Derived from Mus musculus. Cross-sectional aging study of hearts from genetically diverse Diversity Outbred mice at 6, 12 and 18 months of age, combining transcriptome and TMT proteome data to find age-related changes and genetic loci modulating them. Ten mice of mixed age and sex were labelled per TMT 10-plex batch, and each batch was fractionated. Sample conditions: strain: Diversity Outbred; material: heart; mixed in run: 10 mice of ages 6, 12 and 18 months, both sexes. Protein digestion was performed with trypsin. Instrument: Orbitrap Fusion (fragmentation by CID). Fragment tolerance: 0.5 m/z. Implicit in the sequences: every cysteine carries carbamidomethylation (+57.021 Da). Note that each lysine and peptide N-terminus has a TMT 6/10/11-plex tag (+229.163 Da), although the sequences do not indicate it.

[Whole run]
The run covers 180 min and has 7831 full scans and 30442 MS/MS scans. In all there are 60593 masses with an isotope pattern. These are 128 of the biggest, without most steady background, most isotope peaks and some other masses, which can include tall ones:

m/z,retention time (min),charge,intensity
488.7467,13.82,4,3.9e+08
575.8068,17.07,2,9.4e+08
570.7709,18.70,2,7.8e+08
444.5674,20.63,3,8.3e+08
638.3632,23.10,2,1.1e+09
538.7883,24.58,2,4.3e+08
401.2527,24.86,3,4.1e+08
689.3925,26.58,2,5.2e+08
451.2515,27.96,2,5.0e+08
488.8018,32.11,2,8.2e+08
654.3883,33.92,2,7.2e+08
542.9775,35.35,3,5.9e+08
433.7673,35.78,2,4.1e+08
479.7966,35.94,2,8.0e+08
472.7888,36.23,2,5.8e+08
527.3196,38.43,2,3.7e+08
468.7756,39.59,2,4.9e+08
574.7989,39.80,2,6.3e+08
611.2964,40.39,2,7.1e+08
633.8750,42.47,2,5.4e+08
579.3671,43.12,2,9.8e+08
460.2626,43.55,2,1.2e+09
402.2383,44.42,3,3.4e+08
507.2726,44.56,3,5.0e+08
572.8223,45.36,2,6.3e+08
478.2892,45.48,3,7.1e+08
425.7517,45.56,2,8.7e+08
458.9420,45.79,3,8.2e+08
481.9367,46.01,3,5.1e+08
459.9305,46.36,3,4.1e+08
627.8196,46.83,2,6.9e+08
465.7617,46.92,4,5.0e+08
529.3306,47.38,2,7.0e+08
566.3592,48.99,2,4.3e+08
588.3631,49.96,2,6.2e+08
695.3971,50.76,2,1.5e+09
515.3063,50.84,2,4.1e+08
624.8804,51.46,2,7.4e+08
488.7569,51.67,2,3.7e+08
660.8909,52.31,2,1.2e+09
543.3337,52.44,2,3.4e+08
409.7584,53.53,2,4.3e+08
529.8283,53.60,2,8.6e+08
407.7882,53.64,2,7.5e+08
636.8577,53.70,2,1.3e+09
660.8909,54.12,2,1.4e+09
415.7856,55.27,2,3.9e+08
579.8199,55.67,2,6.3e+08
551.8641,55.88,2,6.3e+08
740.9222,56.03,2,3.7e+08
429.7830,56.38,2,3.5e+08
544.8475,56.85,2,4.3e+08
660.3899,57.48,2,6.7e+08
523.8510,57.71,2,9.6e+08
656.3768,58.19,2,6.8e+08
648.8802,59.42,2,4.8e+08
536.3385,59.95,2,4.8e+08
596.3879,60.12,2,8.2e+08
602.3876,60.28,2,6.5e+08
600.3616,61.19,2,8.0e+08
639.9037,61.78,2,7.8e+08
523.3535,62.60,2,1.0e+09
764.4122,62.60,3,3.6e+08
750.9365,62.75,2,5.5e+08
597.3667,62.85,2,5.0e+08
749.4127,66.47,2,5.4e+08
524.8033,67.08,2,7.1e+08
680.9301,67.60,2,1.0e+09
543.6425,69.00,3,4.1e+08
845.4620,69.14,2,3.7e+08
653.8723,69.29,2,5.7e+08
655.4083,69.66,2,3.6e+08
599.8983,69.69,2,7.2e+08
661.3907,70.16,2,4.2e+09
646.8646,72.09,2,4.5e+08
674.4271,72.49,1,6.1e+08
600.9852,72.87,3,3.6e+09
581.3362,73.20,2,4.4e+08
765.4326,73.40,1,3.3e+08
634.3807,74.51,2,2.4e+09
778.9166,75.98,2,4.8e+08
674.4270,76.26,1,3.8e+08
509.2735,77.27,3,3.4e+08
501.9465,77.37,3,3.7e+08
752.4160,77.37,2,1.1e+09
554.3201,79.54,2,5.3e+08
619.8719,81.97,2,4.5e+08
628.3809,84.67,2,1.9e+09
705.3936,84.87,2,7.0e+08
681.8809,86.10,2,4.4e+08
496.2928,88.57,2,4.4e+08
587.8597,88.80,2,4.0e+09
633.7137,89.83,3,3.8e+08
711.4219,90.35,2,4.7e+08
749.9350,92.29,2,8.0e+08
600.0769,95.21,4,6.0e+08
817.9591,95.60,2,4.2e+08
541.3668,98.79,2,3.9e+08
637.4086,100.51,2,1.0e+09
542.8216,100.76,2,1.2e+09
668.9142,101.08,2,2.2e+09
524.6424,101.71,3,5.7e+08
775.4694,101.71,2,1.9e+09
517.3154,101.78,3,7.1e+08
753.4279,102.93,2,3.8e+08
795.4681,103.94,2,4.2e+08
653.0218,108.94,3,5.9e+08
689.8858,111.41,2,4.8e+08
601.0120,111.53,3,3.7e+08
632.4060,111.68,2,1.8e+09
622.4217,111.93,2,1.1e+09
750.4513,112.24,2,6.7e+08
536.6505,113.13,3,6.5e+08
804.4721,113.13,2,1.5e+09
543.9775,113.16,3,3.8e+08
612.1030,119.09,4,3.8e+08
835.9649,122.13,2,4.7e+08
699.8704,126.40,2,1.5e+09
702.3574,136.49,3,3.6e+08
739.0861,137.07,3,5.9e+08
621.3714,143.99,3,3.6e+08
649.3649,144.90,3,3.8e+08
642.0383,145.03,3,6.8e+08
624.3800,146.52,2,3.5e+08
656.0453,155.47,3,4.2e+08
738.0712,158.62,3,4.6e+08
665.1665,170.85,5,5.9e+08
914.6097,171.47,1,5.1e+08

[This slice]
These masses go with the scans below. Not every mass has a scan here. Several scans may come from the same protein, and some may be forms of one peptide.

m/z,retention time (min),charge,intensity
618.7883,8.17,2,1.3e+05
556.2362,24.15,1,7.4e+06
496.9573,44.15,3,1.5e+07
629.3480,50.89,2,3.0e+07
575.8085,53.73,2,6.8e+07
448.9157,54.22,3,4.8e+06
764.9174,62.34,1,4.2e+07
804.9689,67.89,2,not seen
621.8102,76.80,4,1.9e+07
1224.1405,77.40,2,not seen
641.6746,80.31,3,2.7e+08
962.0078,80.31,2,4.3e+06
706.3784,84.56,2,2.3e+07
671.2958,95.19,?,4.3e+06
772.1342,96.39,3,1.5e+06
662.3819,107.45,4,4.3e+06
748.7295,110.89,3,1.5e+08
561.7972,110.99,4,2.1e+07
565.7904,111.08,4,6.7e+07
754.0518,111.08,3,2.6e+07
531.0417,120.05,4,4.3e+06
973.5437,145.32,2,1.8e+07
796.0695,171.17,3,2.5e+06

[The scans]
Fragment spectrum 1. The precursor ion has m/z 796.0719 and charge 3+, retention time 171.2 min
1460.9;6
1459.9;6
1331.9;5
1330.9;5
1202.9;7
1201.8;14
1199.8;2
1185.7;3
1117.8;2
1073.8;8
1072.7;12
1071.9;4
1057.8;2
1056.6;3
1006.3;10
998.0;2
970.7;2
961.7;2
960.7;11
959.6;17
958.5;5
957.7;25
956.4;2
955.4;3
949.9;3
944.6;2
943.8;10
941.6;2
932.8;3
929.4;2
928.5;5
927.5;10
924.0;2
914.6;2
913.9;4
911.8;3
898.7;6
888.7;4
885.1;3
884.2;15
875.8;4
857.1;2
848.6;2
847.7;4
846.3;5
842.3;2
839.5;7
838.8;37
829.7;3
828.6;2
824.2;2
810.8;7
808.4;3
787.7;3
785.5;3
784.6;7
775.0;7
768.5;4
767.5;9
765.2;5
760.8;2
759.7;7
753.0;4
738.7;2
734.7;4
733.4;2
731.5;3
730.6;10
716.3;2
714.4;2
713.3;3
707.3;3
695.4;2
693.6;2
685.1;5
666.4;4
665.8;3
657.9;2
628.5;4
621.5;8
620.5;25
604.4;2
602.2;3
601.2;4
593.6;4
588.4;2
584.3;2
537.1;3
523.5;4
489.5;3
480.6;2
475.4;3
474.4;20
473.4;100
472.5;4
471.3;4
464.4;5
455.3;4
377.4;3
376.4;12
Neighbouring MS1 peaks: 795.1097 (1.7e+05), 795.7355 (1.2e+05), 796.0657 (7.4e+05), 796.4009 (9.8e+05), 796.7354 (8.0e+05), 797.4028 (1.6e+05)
What it could be:
#1 PMGIMSILEEECM[Oxidation]FPK | 90%
Interpreted peaks:
| m/z | ion |
|---|---|
| 376.4 | y1 |
| 377.4 | y1+i |
| 473.4 | y2 |
| 474.4 | y2+i |
| 620.5 | y3 |
| 621.5 | y3+i |
| 628.5 | b4 |
| 657.9 | y8^2 |
| 730.6 | b11^2 |
| 767.5 | y4 |
| 768.5 | y4+i |
| 884.2 | b13^2 |
| 927.5 | y5 |
| 928.5 | y5+i |
| 941.6 | b7-H2O |
| 957.7 | b14^2 |
| 959.6 | b7 |
| 960.7 | b7+i |
| 1006.3 | b15^2 |
| 1056.6 | y6 |
| 1072.7 | b8 |
| 1073.8 | b8+i |
| 1185.7 | y7 |
| 1201.8 | b9 |
| 1202.9 | b9+i |
| 1330.9 | b10 |
| 1331.9 | b10+i |
| 1459.9 | b11 |
| 1460.9 | b11+i |

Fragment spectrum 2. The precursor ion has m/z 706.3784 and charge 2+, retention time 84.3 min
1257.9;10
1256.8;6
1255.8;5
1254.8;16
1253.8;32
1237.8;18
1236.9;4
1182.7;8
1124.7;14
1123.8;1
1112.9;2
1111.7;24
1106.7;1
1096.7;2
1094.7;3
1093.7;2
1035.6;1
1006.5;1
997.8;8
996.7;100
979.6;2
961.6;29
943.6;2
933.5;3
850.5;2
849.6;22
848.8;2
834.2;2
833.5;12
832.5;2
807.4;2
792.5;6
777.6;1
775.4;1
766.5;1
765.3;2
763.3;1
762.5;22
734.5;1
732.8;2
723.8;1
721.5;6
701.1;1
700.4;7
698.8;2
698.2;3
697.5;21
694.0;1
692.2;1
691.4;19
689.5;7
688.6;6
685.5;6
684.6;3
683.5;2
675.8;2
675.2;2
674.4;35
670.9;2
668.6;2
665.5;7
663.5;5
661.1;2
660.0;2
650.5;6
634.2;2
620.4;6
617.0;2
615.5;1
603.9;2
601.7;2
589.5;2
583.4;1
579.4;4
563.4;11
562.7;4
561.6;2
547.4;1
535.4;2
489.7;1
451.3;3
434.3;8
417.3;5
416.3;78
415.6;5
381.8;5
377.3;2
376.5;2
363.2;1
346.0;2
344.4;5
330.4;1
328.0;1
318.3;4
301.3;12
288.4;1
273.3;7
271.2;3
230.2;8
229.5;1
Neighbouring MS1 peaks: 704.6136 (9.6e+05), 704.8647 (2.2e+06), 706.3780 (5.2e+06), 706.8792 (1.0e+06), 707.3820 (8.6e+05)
What it could be:
#1 ADFGAAAQYLR | 99%
Interpreted peaks:
| m/z | ion |
|---|---|
| 271.2 | y2-NH3 |
| 273.3 | a1 |
| 301.3 | b1 |
| 416.3 | b2 |
| 417.3 | b2+i |
| 434.3 | y3-NH3 |
| 451.3 | y3 |
| 563.4 | b3 |
| 579.4 | y4 |
| 620.4 | b4 |
| 650.5 | y5 |
| 663.5 | a5 |
| 691.4 | b5 |
| 697.5 | parent-H2O^2 |
| 721.5 | y6 |
| 762.5 | b6 |
| 792.5 | y7 |
| 833.5 | b7 |
| 849.6 | y8 |
| 850.5 | y8+i |
| 961.6 | b8 |
| 996.7 | y9 |
| 997.8 | y9+i |
| 1093.7 | y10-H2O |
| 1094.7 | y10-NH3 |
| 1111.7 | y10 |
| 1124.7 | b9 |
| 1237.8 | b10 |

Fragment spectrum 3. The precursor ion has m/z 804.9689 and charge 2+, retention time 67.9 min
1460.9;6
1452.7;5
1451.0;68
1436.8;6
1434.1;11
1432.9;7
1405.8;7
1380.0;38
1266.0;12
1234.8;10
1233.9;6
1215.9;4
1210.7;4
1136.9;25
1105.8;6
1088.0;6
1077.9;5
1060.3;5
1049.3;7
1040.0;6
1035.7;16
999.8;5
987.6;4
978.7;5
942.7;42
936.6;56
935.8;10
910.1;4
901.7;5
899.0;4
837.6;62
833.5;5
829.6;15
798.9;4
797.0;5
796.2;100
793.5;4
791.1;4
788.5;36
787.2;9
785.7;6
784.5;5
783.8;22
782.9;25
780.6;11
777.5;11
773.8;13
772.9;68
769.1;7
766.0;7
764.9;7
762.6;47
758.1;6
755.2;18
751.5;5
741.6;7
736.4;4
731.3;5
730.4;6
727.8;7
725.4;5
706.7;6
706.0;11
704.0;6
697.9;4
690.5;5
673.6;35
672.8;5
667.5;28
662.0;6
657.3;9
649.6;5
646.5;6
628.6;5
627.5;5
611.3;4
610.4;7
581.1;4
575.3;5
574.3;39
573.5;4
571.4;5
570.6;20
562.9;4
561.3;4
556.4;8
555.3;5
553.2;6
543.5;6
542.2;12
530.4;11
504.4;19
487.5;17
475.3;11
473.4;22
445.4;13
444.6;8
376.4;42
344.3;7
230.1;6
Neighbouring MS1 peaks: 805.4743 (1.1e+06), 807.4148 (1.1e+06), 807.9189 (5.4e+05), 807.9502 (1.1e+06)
What it could be:
#1 NETVVGLYQK | 99%
Interpreted peaks:
| m/z | ion |
|---|---|
| 344.3 | b1 |
| 376.4 | y1 |
| 445.4 | a2 |
| 473.4 | b2 |
| 487.5 | y2-NH3 |
| 504.4 | y2 |
| 556.4 | b3-H2O |
| 574.3 | b3 |
| 575.3 | b3+i |
| 649.6 | y3-H2O |
| 667.5 | y3 |
| 673.6 | b4 |
| 762.6 | y4-H2O |
| 780.6 | y4 |
| 796.2 | parent-H2O^2 |
| 829.6 | b6 |
| 837.6 | y5 |
| 936.6 | y6 |
| 942.7 | b7 |
| 1035.7 | y7 |
| 1105.8 | b8 |
| 1136.9 | y8 |
| 1233.9 | b9 |
| 1266.0 | y9 |

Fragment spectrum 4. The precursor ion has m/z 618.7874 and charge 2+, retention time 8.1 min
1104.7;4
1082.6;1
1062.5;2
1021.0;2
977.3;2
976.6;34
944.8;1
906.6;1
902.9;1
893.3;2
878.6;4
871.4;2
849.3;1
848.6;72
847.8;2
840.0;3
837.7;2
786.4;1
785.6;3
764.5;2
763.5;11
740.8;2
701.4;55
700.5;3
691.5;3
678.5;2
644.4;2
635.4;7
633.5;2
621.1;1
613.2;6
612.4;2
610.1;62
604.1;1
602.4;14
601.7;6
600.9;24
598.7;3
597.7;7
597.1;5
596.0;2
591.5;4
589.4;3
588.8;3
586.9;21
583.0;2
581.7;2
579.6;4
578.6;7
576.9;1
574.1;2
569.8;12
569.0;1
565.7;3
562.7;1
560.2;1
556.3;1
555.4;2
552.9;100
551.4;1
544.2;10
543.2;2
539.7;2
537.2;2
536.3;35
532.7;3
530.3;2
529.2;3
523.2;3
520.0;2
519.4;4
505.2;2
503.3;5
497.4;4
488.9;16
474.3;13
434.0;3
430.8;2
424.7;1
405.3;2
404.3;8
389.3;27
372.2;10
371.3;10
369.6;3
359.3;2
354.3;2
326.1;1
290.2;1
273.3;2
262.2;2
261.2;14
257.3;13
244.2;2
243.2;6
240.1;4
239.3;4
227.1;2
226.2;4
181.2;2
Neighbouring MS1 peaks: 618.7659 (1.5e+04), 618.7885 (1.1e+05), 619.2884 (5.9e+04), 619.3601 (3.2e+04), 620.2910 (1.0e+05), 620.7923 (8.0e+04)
What it could be:
#1 EDQVM[Oxidation]QQN | 99%
Interpreted peaks:
| m/z | ion |
|---|---|
| 243.2 | y2-H2O |
| 261.2 | y2 |
| 371.3 | y3-H2O |
| 389.3 | y3 |
| 474.3 | b2 |
| 519.4 | y4-NH3 |
| 536.3 | y4 |
| 537.2 | y4+i |
| 602.4 | b3 |
| 610.1 | parent-H2O^2 |
| 635.4 | y5 |
| 701.4 | b4 |
| 763.5 | y6 |
| 764.5 | y6+i |
| 848.6 | b5 |
| 878.6 | y7 |
| 976.6 | b6 |
| 1104.7 | b7 |

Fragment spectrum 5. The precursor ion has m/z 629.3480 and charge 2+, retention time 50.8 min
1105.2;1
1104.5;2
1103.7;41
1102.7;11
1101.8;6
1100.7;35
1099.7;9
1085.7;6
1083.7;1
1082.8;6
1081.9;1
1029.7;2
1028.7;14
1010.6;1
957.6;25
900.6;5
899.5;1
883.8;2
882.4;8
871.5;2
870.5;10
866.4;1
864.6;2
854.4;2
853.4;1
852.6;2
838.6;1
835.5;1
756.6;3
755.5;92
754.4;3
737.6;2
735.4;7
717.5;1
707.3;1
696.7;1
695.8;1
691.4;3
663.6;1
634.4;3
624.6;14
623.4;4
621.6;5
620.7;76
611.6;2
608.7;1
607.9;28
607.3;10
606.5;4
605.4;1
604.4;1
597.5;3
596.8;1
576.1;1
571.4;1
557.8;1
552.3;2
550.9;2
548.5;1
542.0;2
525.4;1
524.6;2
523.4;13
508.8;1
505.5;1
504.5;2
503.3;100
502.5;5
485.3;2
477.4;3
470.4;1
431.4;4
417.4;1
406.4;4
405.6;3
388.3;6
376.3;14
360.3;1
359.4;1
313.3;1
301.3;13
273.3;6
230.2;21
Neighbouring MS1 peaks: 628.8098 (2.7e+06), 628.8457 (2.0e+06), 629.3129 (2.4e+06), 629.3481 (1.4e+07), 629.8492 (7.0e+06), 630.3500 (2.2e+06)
What it could be:
#1 ASDMTFK | 99%
Interpreted peaks:
| m/z | ion |
|---|---|
| 273.3 | a1 |
| 301.3 | b1 |
| 376.3 | y1 |
| 388.3 | b2 |
| 485.3 | b3-H2O |
| 503.3 | b3 |
| 504.5 | b3+i |
| 523.4 | y2 |
| 620.7 | parent-H2O^2 |
| 624.6 | y3 |
| 634.4 | b4 |
| 735.4 | b5 |
| 737.6 | y4-H2O |
| 755.5 | y4 |
| 756.6 | y4+i |
| 864.6 | b6-H2O |
| 870.5 | y5 |
| 871.5 | y5+i |
| 882.4 | b6 |
| 957.6 | y6 |

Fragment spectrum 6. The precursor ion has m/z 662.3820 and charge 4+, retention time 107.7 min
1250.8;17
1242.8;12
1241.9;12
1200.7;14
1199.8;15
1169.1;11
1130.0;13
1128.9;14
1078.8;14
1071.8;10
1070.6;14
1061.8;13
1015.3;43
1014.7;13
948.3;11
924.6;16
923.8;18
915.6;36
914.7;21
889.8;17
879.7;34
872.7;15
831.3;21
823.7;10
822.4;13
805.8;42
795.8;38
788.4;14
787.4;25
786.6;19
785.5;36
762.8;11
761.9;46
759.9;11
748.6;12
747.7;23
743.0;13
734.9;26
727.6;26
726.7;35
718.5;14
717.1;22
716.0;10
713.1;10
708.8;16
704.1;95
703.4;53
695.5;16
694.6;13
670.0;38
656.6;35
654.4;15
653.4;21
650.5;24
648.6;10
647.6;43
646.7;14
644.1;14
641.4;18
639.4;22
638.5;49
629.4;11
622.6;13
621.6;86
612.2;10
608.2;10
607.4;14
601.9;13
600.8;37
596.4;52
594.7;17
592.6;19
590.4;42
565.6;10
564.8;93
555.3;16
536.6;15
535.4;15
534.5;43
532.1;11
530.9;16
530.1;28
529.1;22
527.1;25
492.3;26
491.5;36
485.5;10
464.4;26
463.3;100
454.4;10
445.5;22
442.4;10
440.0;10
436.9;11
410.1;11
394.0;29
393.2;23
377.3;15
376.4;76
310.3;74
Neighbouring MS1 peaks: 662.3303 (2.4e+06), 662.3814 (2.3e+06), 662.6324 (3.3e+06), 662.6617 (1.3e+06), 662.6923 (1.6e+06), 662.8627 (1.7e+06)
What it could be:
#1 YRILNPAAIPEGQFIDSRK | 98%
Interpreted peaks:
| m/z | ion |
|---|---|
| 310.3 | y3^2 |
| 376.4 | y1 |
| 377.3 | y1+i |
| 393.2 | b1 |
| 445.5 | b5^2 |
| 564.8 | b8^2 |
| 590.4 | y8^2 |
| 621.6 | b9^2 |
| 670.0 | b10^2 |
| 703.4 | y10^2 |
| 759.9 | y11^2 |
| 795.8 | y12^2 |
| 831.3 | y13^2 |
| 879.7 | y14^2 |
| 1014.7 | b16^2 |
| 1241.9 | b9 |
| 1242.8 | b9+i |

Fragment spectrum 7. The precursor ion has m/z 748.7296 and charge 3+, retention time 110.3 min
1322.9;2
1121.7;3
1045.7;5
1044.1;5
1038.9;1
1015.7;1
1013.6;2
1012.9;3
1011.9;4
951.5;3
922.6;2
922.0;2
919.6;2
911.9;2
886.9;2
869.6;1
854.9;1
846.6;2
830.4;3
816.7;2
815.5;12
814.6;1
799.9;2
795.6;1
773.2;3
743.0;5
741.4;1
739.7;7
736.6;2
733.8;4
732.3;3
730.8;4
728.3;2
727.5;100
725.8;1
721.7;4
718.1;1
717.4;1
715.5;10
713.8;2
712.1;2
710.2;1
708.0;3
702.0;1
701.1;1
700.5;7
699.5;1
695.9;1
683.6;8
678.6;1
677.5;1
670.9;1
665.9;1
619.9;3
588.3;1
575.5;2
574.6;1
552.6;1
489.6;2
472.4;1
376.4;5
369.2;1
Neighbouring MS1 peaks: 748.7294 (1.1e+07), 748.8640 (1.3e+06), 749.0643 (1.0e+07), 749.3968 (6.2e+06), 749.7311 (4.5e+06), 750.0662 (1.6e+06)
What it could be:
#1 LELDDVTSNM[Oxidation]EQIIK with a sodium ion in place of a proton (+21.982 Da) (unlocalised) | 90%
Interpreted peaks:
| m/z | ion |
|---|---|
| 376.4 | y1 |
| 489.6 | y2 |
| 683.6 | b4-NH3 |
| 700.5 | b4 |
| 715.5 | y10^2 |
| 730.8 | y4 |
| 743.0 | parent-H2O^3 |
| 773.2 | y11^2 |
| 815.5 | b5 |
| 816.7 | b5+i |
| 830.4 | y12^2 |
| 951.5 | y14^2 |

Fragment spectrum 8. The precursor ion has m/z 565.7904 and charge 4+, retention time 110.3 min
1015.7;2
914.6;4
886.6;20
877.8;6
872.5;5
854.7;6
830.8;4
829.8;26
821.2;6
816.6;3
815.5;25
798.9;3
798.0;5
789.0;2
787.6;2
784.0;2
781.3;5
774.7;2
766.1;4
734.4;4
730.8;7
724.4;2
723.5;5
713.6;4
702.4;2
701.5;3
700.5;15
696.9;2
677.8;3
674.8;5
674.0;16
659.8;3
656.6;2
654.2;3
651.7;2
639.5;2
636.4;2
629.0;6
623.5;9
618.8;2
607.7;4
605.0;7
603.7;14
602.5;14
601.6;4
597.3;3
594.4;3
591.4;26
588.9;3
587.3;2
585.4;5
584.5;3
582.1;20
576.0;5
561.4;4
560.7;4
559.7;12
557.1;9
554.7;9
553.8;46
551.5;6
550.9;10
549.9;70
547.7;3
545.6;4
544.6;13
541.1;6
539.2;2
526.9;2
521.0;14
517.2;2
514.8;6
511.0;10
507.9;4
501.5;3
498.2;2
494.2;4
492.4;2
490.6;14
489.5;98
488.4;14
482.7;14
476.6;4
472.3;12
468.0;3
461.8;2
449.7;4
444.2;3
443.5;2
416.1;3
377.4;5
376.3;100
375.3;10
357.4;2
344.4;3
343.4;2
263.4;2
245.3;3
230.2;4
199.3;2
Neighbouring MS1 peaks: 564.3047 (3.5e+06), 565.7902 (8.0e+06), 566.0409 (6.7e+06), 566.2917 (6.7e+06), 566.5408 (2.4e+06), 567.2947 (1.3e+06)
Against scan 7, the neutral mass is about 15.97 Da heavier. The peaks in common include that scan's b4, b5, y1 and y2. Shifted by that mass, divided by the ion's charge: that scan's y10^2 to 723.5.
What it could be:
#1 LELDDVTSNM[Oxidation]EQIIK with a calcium ion in place of two protons (+37.947 Da) (unlocalised) | 90%
Interpreted peaks:
| m/z | ion |
|---|---|
| 343.4 | b1 |
| 376.3 | y1 |
| 377.4 | y1+i |
| 472.3 | b2 |
| 489.5 | y2 |
| 490.6 | y2+i |
| 584.5 | y3-H2O |
| 602.5 | y3 |
| 623.5 | y8^2 |
| 674.0 | y9^2 |
| 700.5 | b4 |
| 701.5 | b4+i |
| 713.6 | y4-NH3 |
| 723.5 | y10^2 |
| 815.5 | b5 |
| 816.6 | b5+i |
| 914.6 | b6 |
| 1015.7 | b7 |

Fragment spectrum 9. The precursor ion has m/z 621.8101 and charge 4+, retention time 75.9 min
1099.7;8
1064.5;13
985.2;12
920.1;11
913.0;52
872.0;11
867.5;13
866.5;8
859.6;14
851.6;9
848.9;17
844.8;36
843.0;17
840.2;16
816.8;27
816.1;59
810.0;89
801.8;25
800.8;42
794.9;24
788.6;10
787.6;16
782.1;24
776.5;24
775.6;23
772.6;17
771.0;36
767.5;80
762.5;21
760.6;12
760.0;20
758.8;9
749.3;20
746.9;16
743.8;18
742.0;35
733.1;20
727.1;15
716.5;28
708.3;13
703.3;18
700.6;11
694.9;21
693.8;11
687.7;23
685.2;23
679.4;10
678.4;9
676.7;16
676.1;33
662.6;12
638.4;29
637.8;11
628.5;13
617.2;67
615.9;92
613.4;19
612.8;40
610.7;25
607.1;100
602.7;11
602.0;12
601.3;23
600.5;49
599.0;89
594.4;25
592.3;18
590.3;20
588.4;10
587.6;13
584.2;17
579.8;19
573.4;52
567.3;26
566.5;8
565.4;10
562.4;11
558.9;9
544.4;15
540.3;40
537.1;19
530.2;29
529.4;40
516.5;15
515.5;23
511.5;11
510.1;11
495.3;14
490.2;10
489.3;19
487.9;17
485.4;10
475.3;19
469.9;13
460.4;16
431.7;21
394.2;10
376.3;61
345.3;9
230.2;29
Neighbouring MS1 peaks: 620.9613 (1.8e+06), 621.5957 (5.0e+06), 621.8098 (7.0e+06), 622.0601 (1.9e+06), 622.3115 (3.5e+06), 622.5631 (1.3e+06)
What it could be: not identified

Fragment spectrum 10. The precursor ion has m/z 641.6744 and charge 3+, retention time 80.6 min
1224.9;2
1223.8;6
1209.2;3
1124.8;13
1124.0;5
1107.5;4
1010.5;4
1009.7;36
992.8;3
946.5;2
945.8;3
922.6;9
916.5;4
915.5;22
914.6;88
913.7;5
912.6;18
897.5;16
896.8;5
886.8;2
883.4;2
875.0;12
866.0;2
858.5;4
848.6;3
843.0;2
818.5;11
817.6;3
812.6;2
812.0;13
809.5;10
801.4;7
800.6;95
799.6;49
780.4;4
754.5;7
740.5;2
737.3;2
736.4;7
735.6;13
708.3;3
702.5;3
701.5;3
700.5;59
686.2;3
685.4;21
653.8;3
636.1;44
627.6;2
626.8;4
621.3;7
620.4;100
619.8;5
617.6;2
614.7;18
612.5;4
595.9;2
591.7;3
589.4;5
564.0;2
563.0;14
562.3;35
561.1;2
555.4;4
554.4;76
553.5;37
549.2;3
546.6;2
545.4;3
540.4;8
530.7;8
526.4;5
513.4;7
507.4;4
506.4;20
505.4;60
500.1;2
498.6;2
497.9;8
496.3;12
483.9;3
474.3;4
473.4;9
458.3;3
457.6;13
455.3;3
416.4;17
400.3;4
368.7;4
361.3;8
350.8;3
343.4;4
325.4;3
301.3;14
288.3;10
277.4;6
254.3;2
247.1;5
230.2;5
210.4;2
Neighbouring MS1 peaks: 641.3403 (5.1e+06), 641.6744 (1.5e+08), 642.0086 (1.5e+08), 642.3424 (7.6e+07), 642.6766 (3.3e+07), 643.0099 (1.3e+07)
What it could be:
#1 APGVMDNPLVM[Oxidation]HQLR | 99%
Interpreted peaks:
| m/z | ion |
|---|---|
| 288.3 | y2 |
| 301.3 | b1 |
| 416.4 | y3 |
| 505.4 | y8^2 |
| 553.5 | y4 |
| 554.4 | b4 |
| 555.4 | b4+i |
| 562.3 | y9^2 |
| 612.5 | b10^2 |
| 636.1 | parent-H2O^3 |
| 685.4 | b5 or y11^2 |
| 700.5 | y5 |
| 701.5 | y5+i |
| 799.6 | y6 |
| 800.6 | b6 |
| 801.4 | b6+i |
| 809.5 | b13-H2O^2 |
| 812.0 | y14^2 |
| 818.5 | b13^2 |
| 875.0 | b14^2 |
| 897.5 | b7-NH3 |
| 912.6 | y7 |
| 913.7 | y7+i |
| 914.6 | b7 |
| 915.5 | b7+i |
| 1009.7 | y8 |
| 1124.8 | b9 |
| 1223.8 | b10 |
| 1224.9 | b10+i |

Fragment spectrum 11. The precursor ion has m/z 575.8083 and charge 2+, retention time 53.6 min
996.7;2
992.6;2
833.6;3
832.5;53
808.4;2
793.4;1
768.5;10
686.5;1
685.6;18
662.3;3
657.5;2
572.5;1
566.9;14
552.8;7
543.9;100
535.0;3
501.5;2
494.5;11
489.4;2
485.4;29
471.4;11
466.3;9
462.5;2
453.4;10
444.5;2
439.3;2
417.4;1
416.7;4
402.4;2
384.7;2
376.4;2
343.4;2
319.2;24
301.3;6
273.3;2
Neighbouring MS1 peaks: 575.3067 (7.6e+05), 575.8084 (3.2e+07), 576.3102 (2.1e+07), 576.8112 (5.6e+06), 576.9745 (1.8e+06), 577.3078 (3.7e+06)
What it could be:
#1 LTGAIM[Oxidation]HY | 99%
Interpreted peaks:
| m/z | ion |
|---|---|
| 301.3 | y2-H2O |
| 319.2 | y2 |
| 343.4 | b1 |
| 466.3 | y3 |
| 485.4 | b7^2 |
| 566.9 | parent-H2O^2 |
| 572.5 | b4 |
| 685.6 | b5 |
| 686.5 | b5+i |
| 808.4 | y7 |
| 832.5 | b6 |
| 833.6 | b6+i |

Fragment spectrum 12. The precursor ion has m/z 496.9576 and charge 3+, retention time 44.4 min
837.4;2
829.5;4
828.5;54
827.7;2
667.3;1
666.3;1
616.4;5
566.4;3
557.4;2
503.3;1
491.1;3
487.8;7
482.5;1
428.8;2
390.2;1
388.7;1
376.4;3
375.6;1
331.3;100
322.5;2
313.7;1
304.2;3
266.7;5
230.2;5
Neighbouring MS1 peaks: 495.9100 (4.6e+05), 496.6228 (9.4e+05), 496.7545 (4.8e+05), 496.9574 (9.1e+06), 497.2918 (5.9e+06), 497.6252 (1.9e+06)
What it could be:
#1 CIIPN[Deamidated]ERK | 99%
Interpreted peaks:
| m/z | ion |
|---|---|
| 266.7 | y2^2 |
| 331.3 | y3^2 |
| 376.4 | y1 |
| 390.2 | b1 |
| 491.1 | parent-H2O^3 |
| 503.3 | b2 |
| 616.4 | b3 |
| 828.5 | b5 |
| 829.5 | b5+i |

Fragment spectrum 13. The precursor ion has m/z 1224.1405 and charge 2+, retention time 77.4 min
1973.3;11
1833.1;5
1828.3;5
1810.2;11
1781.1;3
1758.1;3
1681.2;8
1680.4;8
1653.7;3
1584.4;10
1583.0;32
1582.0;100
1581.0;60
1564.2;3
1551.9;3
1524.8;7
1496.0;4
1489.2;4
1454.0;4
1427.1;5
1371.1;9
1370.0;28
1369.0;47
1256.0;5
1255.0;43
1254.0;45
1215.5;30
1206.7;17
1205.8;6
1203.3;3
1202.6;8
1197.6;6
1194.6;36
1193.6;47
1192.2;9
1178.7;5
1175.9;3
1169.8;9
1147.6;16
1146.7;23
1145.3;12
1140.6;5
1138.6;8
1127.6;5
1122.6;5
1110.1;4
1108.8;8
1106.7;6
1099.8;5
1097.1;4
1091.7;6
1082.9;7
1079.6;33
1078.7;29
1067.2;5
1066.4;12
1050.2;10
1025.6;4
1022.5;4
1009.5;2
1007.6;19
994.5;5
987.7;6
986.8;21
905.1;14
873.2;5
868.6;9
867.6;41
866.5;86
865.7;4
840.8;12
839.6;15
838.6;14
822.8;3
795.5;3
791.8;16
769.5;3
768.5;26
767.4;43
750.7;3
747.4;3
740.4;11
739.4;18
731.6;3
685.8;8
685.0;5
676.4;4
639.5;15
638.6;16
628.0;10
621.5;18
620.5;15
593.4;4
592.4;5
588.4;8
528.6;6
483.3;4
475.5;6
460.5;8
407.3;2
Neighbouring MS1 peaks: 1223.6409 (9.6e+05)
What it could be:
#1 TECFVPDDKEEYVK picked at isotope +1 | 99%
Interpreted peaks:
| m/z | ion |
|---|---|
| 460.5 | b2 |
| 475.5 | y2 |
| 592.4 | a3 |
| 620.5 | b3 |
| 621.5 | y3-NH3 |
| 638.6 | y3 |
| 685.0 | y7^2 |
| 739.4 | a4 |
| 767.4 | b4 or y4 |
| 838.6 | a5 |
| 866.5 | b5 |
| 867.6 | b5+i |
| 905.1 | b11^2 or y11-H2O^2 |
| 986.8 | b12^2 |
| 1078.7 | b7 |
| 1193.6 | b8 |
| 1194.6 | b8+i |
| 1254.0 | y6 |
| 1255.0 | y6+i |
| 1369.0 | y7 |
| 1370.0 | y7+i |
| 1581.0 | y9 |
| 1810.2 | y11-NH3 |

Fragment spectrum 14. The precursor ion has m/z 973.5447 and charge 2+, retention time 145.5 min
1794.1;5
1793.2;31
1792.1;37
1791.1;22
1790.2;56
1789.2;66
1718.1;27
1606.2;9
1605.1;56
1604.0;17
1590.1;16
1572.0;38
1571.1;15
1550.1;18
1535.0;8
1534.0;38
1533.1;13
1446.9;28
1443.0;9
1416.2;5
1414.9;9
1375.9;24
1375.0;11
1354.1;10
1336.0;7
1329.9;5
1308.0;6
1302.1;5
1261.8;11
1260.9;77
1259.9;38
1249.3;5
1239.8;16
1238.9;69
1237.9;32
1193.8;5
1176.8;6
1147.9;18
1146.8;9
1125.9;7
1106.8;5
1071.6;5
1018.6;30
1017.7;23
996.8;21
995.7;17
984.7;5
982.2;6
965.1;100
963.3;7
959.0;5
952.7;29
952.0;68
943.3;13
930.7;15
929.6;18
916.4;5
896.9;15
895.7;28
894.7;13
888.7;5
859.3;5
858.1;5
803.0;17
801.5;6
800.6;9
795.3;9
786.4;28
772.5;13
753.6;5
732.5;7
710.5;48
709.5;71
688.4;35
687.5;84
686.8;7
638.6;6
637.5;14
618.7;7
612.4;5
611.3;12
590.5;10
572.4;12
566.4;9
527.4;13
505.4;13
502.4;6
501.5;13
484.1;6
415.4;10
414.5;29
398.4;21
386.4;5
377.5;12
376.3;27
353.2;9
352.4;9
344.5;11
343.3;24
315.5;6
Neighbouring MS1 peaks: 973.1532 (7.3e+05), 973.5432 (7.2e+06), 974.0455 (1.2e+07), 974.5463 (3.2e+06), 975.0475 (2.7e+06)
What it could be:
#1 LASADIETYLLEK, carrying a sodium ion in place of a proton (+21.982 Da) at an undetermined site | 90%
Interpreted peaks:
| m/z | ion |
|---|---|
| 315.5 | a1 |
| 343.3 | b1 |
| 376.3 | y1 |
| 386.4 | a2 |
| 414.5 | b2 |
| 415.4 | b2+i |
| 501.5 | b3 |
| 502.4 | b3+i |
| 527.4 | y2 |
| 572.4 | b4 |
| 687.5 | b5 |
| 688.4 | b5+i |
| 753.6 | y4 |
| 772.5 | a6 |
| 800.6 | b6 |
| 801.5 | b6+i |
| 916.4 | y5 |
| 929.6 | b7 |
| 1017.7 | y6 |
| 1146.8 | y7 |
| 1193.8 | b9 |
| 1259.9 | y8 |
| 1375.0 | y9 |
| 1533.1 | y11 |
| 1571.1 | b12 |
| 1604.0 | y12 |

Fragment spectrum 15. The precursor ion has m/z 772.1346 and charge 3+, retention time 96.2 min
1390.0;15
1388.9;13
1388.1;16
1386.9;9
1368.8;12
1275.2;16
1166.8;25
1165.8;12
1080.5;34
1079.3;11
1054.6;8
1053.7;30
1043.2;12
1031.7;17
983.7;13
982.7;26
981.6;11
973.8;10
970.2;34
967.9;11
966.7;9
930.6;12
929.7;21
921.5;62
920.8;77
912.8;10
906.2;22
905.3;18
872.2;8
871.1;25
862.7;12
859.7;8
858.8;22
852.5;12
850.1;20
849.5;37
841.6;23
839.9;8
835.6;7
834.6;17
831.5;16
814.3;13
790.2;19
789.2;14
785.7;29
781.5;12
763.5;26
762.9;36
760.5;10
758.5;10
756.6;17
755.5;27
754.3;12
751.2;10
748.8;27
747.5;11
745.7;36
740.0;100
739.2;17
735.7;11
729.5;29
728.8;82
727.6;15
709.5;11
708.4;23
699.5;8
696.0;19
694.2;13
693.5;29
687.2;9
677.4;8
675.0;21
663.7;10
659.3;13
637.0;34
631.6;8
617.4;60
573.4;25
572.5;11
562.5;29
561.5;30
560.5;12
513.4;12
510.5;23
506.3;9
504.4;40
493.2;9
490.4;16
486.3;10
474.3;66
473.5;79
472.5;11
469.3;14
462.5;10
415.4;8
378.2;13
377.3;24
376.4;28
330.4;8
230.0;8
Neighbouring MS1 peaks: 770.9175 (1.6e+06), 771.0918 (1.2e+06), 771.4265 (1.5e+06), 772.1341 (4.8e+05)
What it could be:
#1 KIEDEQALALQLQK | 99%
Interpreted peaks:
| m/z | ion |
|---|---|
| 376.4 | y1 |
| 415.4 | b3^2 |
| 486.3 | y2-H2O |
| 504.4 | y2 |
| 617.4 | y3 |
| 637.0 | b7^2 |
| 693.5 | b8^2 |
| 728.8 | b9^2 |
| 745.7 | y4 |
| 785.7 | b10^2 |
| 849.5 | b11^2 |
| 858.8 | y5 |
| 859.7 | y5+i |
| 906.2 | b12^2 |
| 929.7 | y6 |
| 930.6 | y6+i |
| 970.2 | b13^2 |

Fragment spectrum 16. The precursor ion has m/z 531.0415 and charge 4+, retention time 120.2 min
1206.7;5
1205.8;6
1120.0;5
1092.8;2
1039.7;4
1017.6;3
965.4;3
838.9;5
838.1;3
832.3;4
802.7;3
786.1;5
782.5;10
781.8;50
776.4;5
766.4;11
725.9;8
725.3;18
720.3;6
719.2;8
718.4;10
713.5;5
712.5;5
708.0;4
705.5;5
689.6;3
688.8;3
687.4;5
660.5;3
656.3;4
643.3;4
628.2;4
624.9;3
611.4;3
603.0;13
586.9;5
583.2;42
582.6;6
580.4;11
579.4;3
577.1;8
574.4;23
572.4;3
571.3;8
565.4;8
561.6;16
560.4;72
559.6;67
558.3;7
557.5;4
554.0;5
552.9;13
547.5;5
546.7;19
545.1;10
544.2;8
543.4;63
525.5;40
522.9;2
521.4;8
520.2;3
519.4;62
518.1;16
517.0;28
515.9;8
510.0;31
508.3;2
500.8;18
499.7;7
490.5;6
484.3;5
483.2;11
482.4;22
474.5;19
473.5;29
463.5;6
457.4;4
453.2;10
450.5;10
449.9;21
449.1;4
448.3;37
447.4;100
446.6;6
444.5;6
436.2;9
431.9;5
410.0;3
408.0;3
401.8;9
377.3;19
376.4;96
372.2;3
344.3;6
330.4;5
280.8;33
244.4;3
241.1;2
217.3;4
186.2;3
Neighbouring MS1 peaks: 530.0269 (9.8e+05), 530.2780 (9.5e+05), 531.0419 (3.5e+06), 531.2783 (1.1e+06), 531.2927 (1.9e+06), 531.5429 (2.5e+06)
What it could be:
#1 NLTEEM[Oxidation]AGLDEIIAK | 99%
Interpreted peaks:
| m/z | ion |
|---|---|
| 280.8 | y3^2 |
| 344.3 | b1 |
| 376.4 | y1 |
| 377.3 | y1+i |
| 401.8 | y5^2 |
| 447.4 | y2 |
| 448.3 | y2+i |
| 457.4 | b2 |
| 482.4 | b6^2 |
| 515.9 | y7^2 |
| 543.4 | y3-NH3 |
| 546.7 | b8^2 |
| 558.3 | b3 |
| 560.4 | y3 |
| 603.0 | b9^2 |
| 687.4 | b4 |
| 718.4 | y11^2 |
| 725.3 | b11^2 |
| 781.8 | b12^2 |
| 782.5 | y12^2 |
| 802.7 | y5 |

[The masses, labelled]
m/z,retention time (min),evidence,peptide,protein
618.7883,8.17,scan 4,EDQVM[Oxidation]QQN,Myh6 (or a close relative)
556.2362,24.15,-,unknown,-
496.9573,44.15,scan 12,CIIPN[Deamidated]ERK,Myh6
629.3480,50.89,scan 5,ASDMTFK,Myh6
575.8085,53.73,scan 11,LTGAIM[Oxidation]HY,Myh6
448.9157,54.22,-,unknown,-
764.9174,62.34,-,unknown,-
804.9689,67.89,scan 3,NETVVGLYQK,Myh6 (or a close relative)
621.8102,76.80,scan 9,unknown,-
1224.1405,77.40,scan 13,TECFVPDDKEEYVK picked at isotope +1,Myh6
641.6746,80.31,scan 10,APGVMDNPLVM[Oxidation]HQLR,Myh6
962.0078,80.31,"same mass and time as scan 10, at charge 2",APGVMDNPLVM[Oxidation]HQLR,Myh6
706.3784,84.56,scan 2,ADFGAAAQYLR,Myh6
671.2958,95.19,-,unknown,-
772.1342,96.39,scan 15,KIEDEQALALQLQK,Myh6
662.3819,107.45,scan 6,YRILNPAAIPEGQFIDSRK,Myh6 (or a close relative)
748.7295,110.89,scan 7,"LELDDVTSNM[Oxidation]EQIIK, carrying a sodium ion in place of a proton (+21.982 Da) at an undetermined site",Myh6 (or a close relative)
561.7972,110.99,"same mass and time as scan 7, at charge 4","LELDDVTSNM[Oxidation]EQIIK plus a sodium ion in place of a proton (+21.982 Da), site not determined",Myh6 (or a close relative)
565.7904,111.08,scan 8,"LELDDVTSNM[Oxidation]EQIIK and a calcium ion in place of two protons (+37.947 Da), position not fixed by the fragments",Myh6 (or a close relative)
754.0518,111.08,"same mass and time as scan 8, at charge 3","LELDDVTSNM[Oxidation]EQIIK plus a calcium ion in place of two protons (+37.947 Da), site not determined",Myh6 (or a close relative)
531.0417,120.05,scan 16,NLTEEM[Oxidation]AGLDEIIAK,Myh6
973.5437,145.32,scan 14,LASADIETYLLEK with a sodium ion in place of a proton (+21.982 Da); the site is not settled,Myh6 (or a close relative)
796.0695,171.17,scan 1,PMGIMSILEEECM[Oxidation]FPK,Myh6 (or a close relative)

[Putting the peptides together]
- Scans 1, 2, 3, 4, 5, 6, 7, 8, 10, 11, 12, 13, 14, 15 and 16: 14 peptides of Myosin-6 (Myh6, Q02566). These scans cover residues 7-17, 35-48, 73-80, 259-271, 353-360, 528-550, 603-612, 674-696, 724-742, 979-993, 1095-1108 and 1228-1242 of its 1938 residues. 6 of the peptides could also come from a close relative.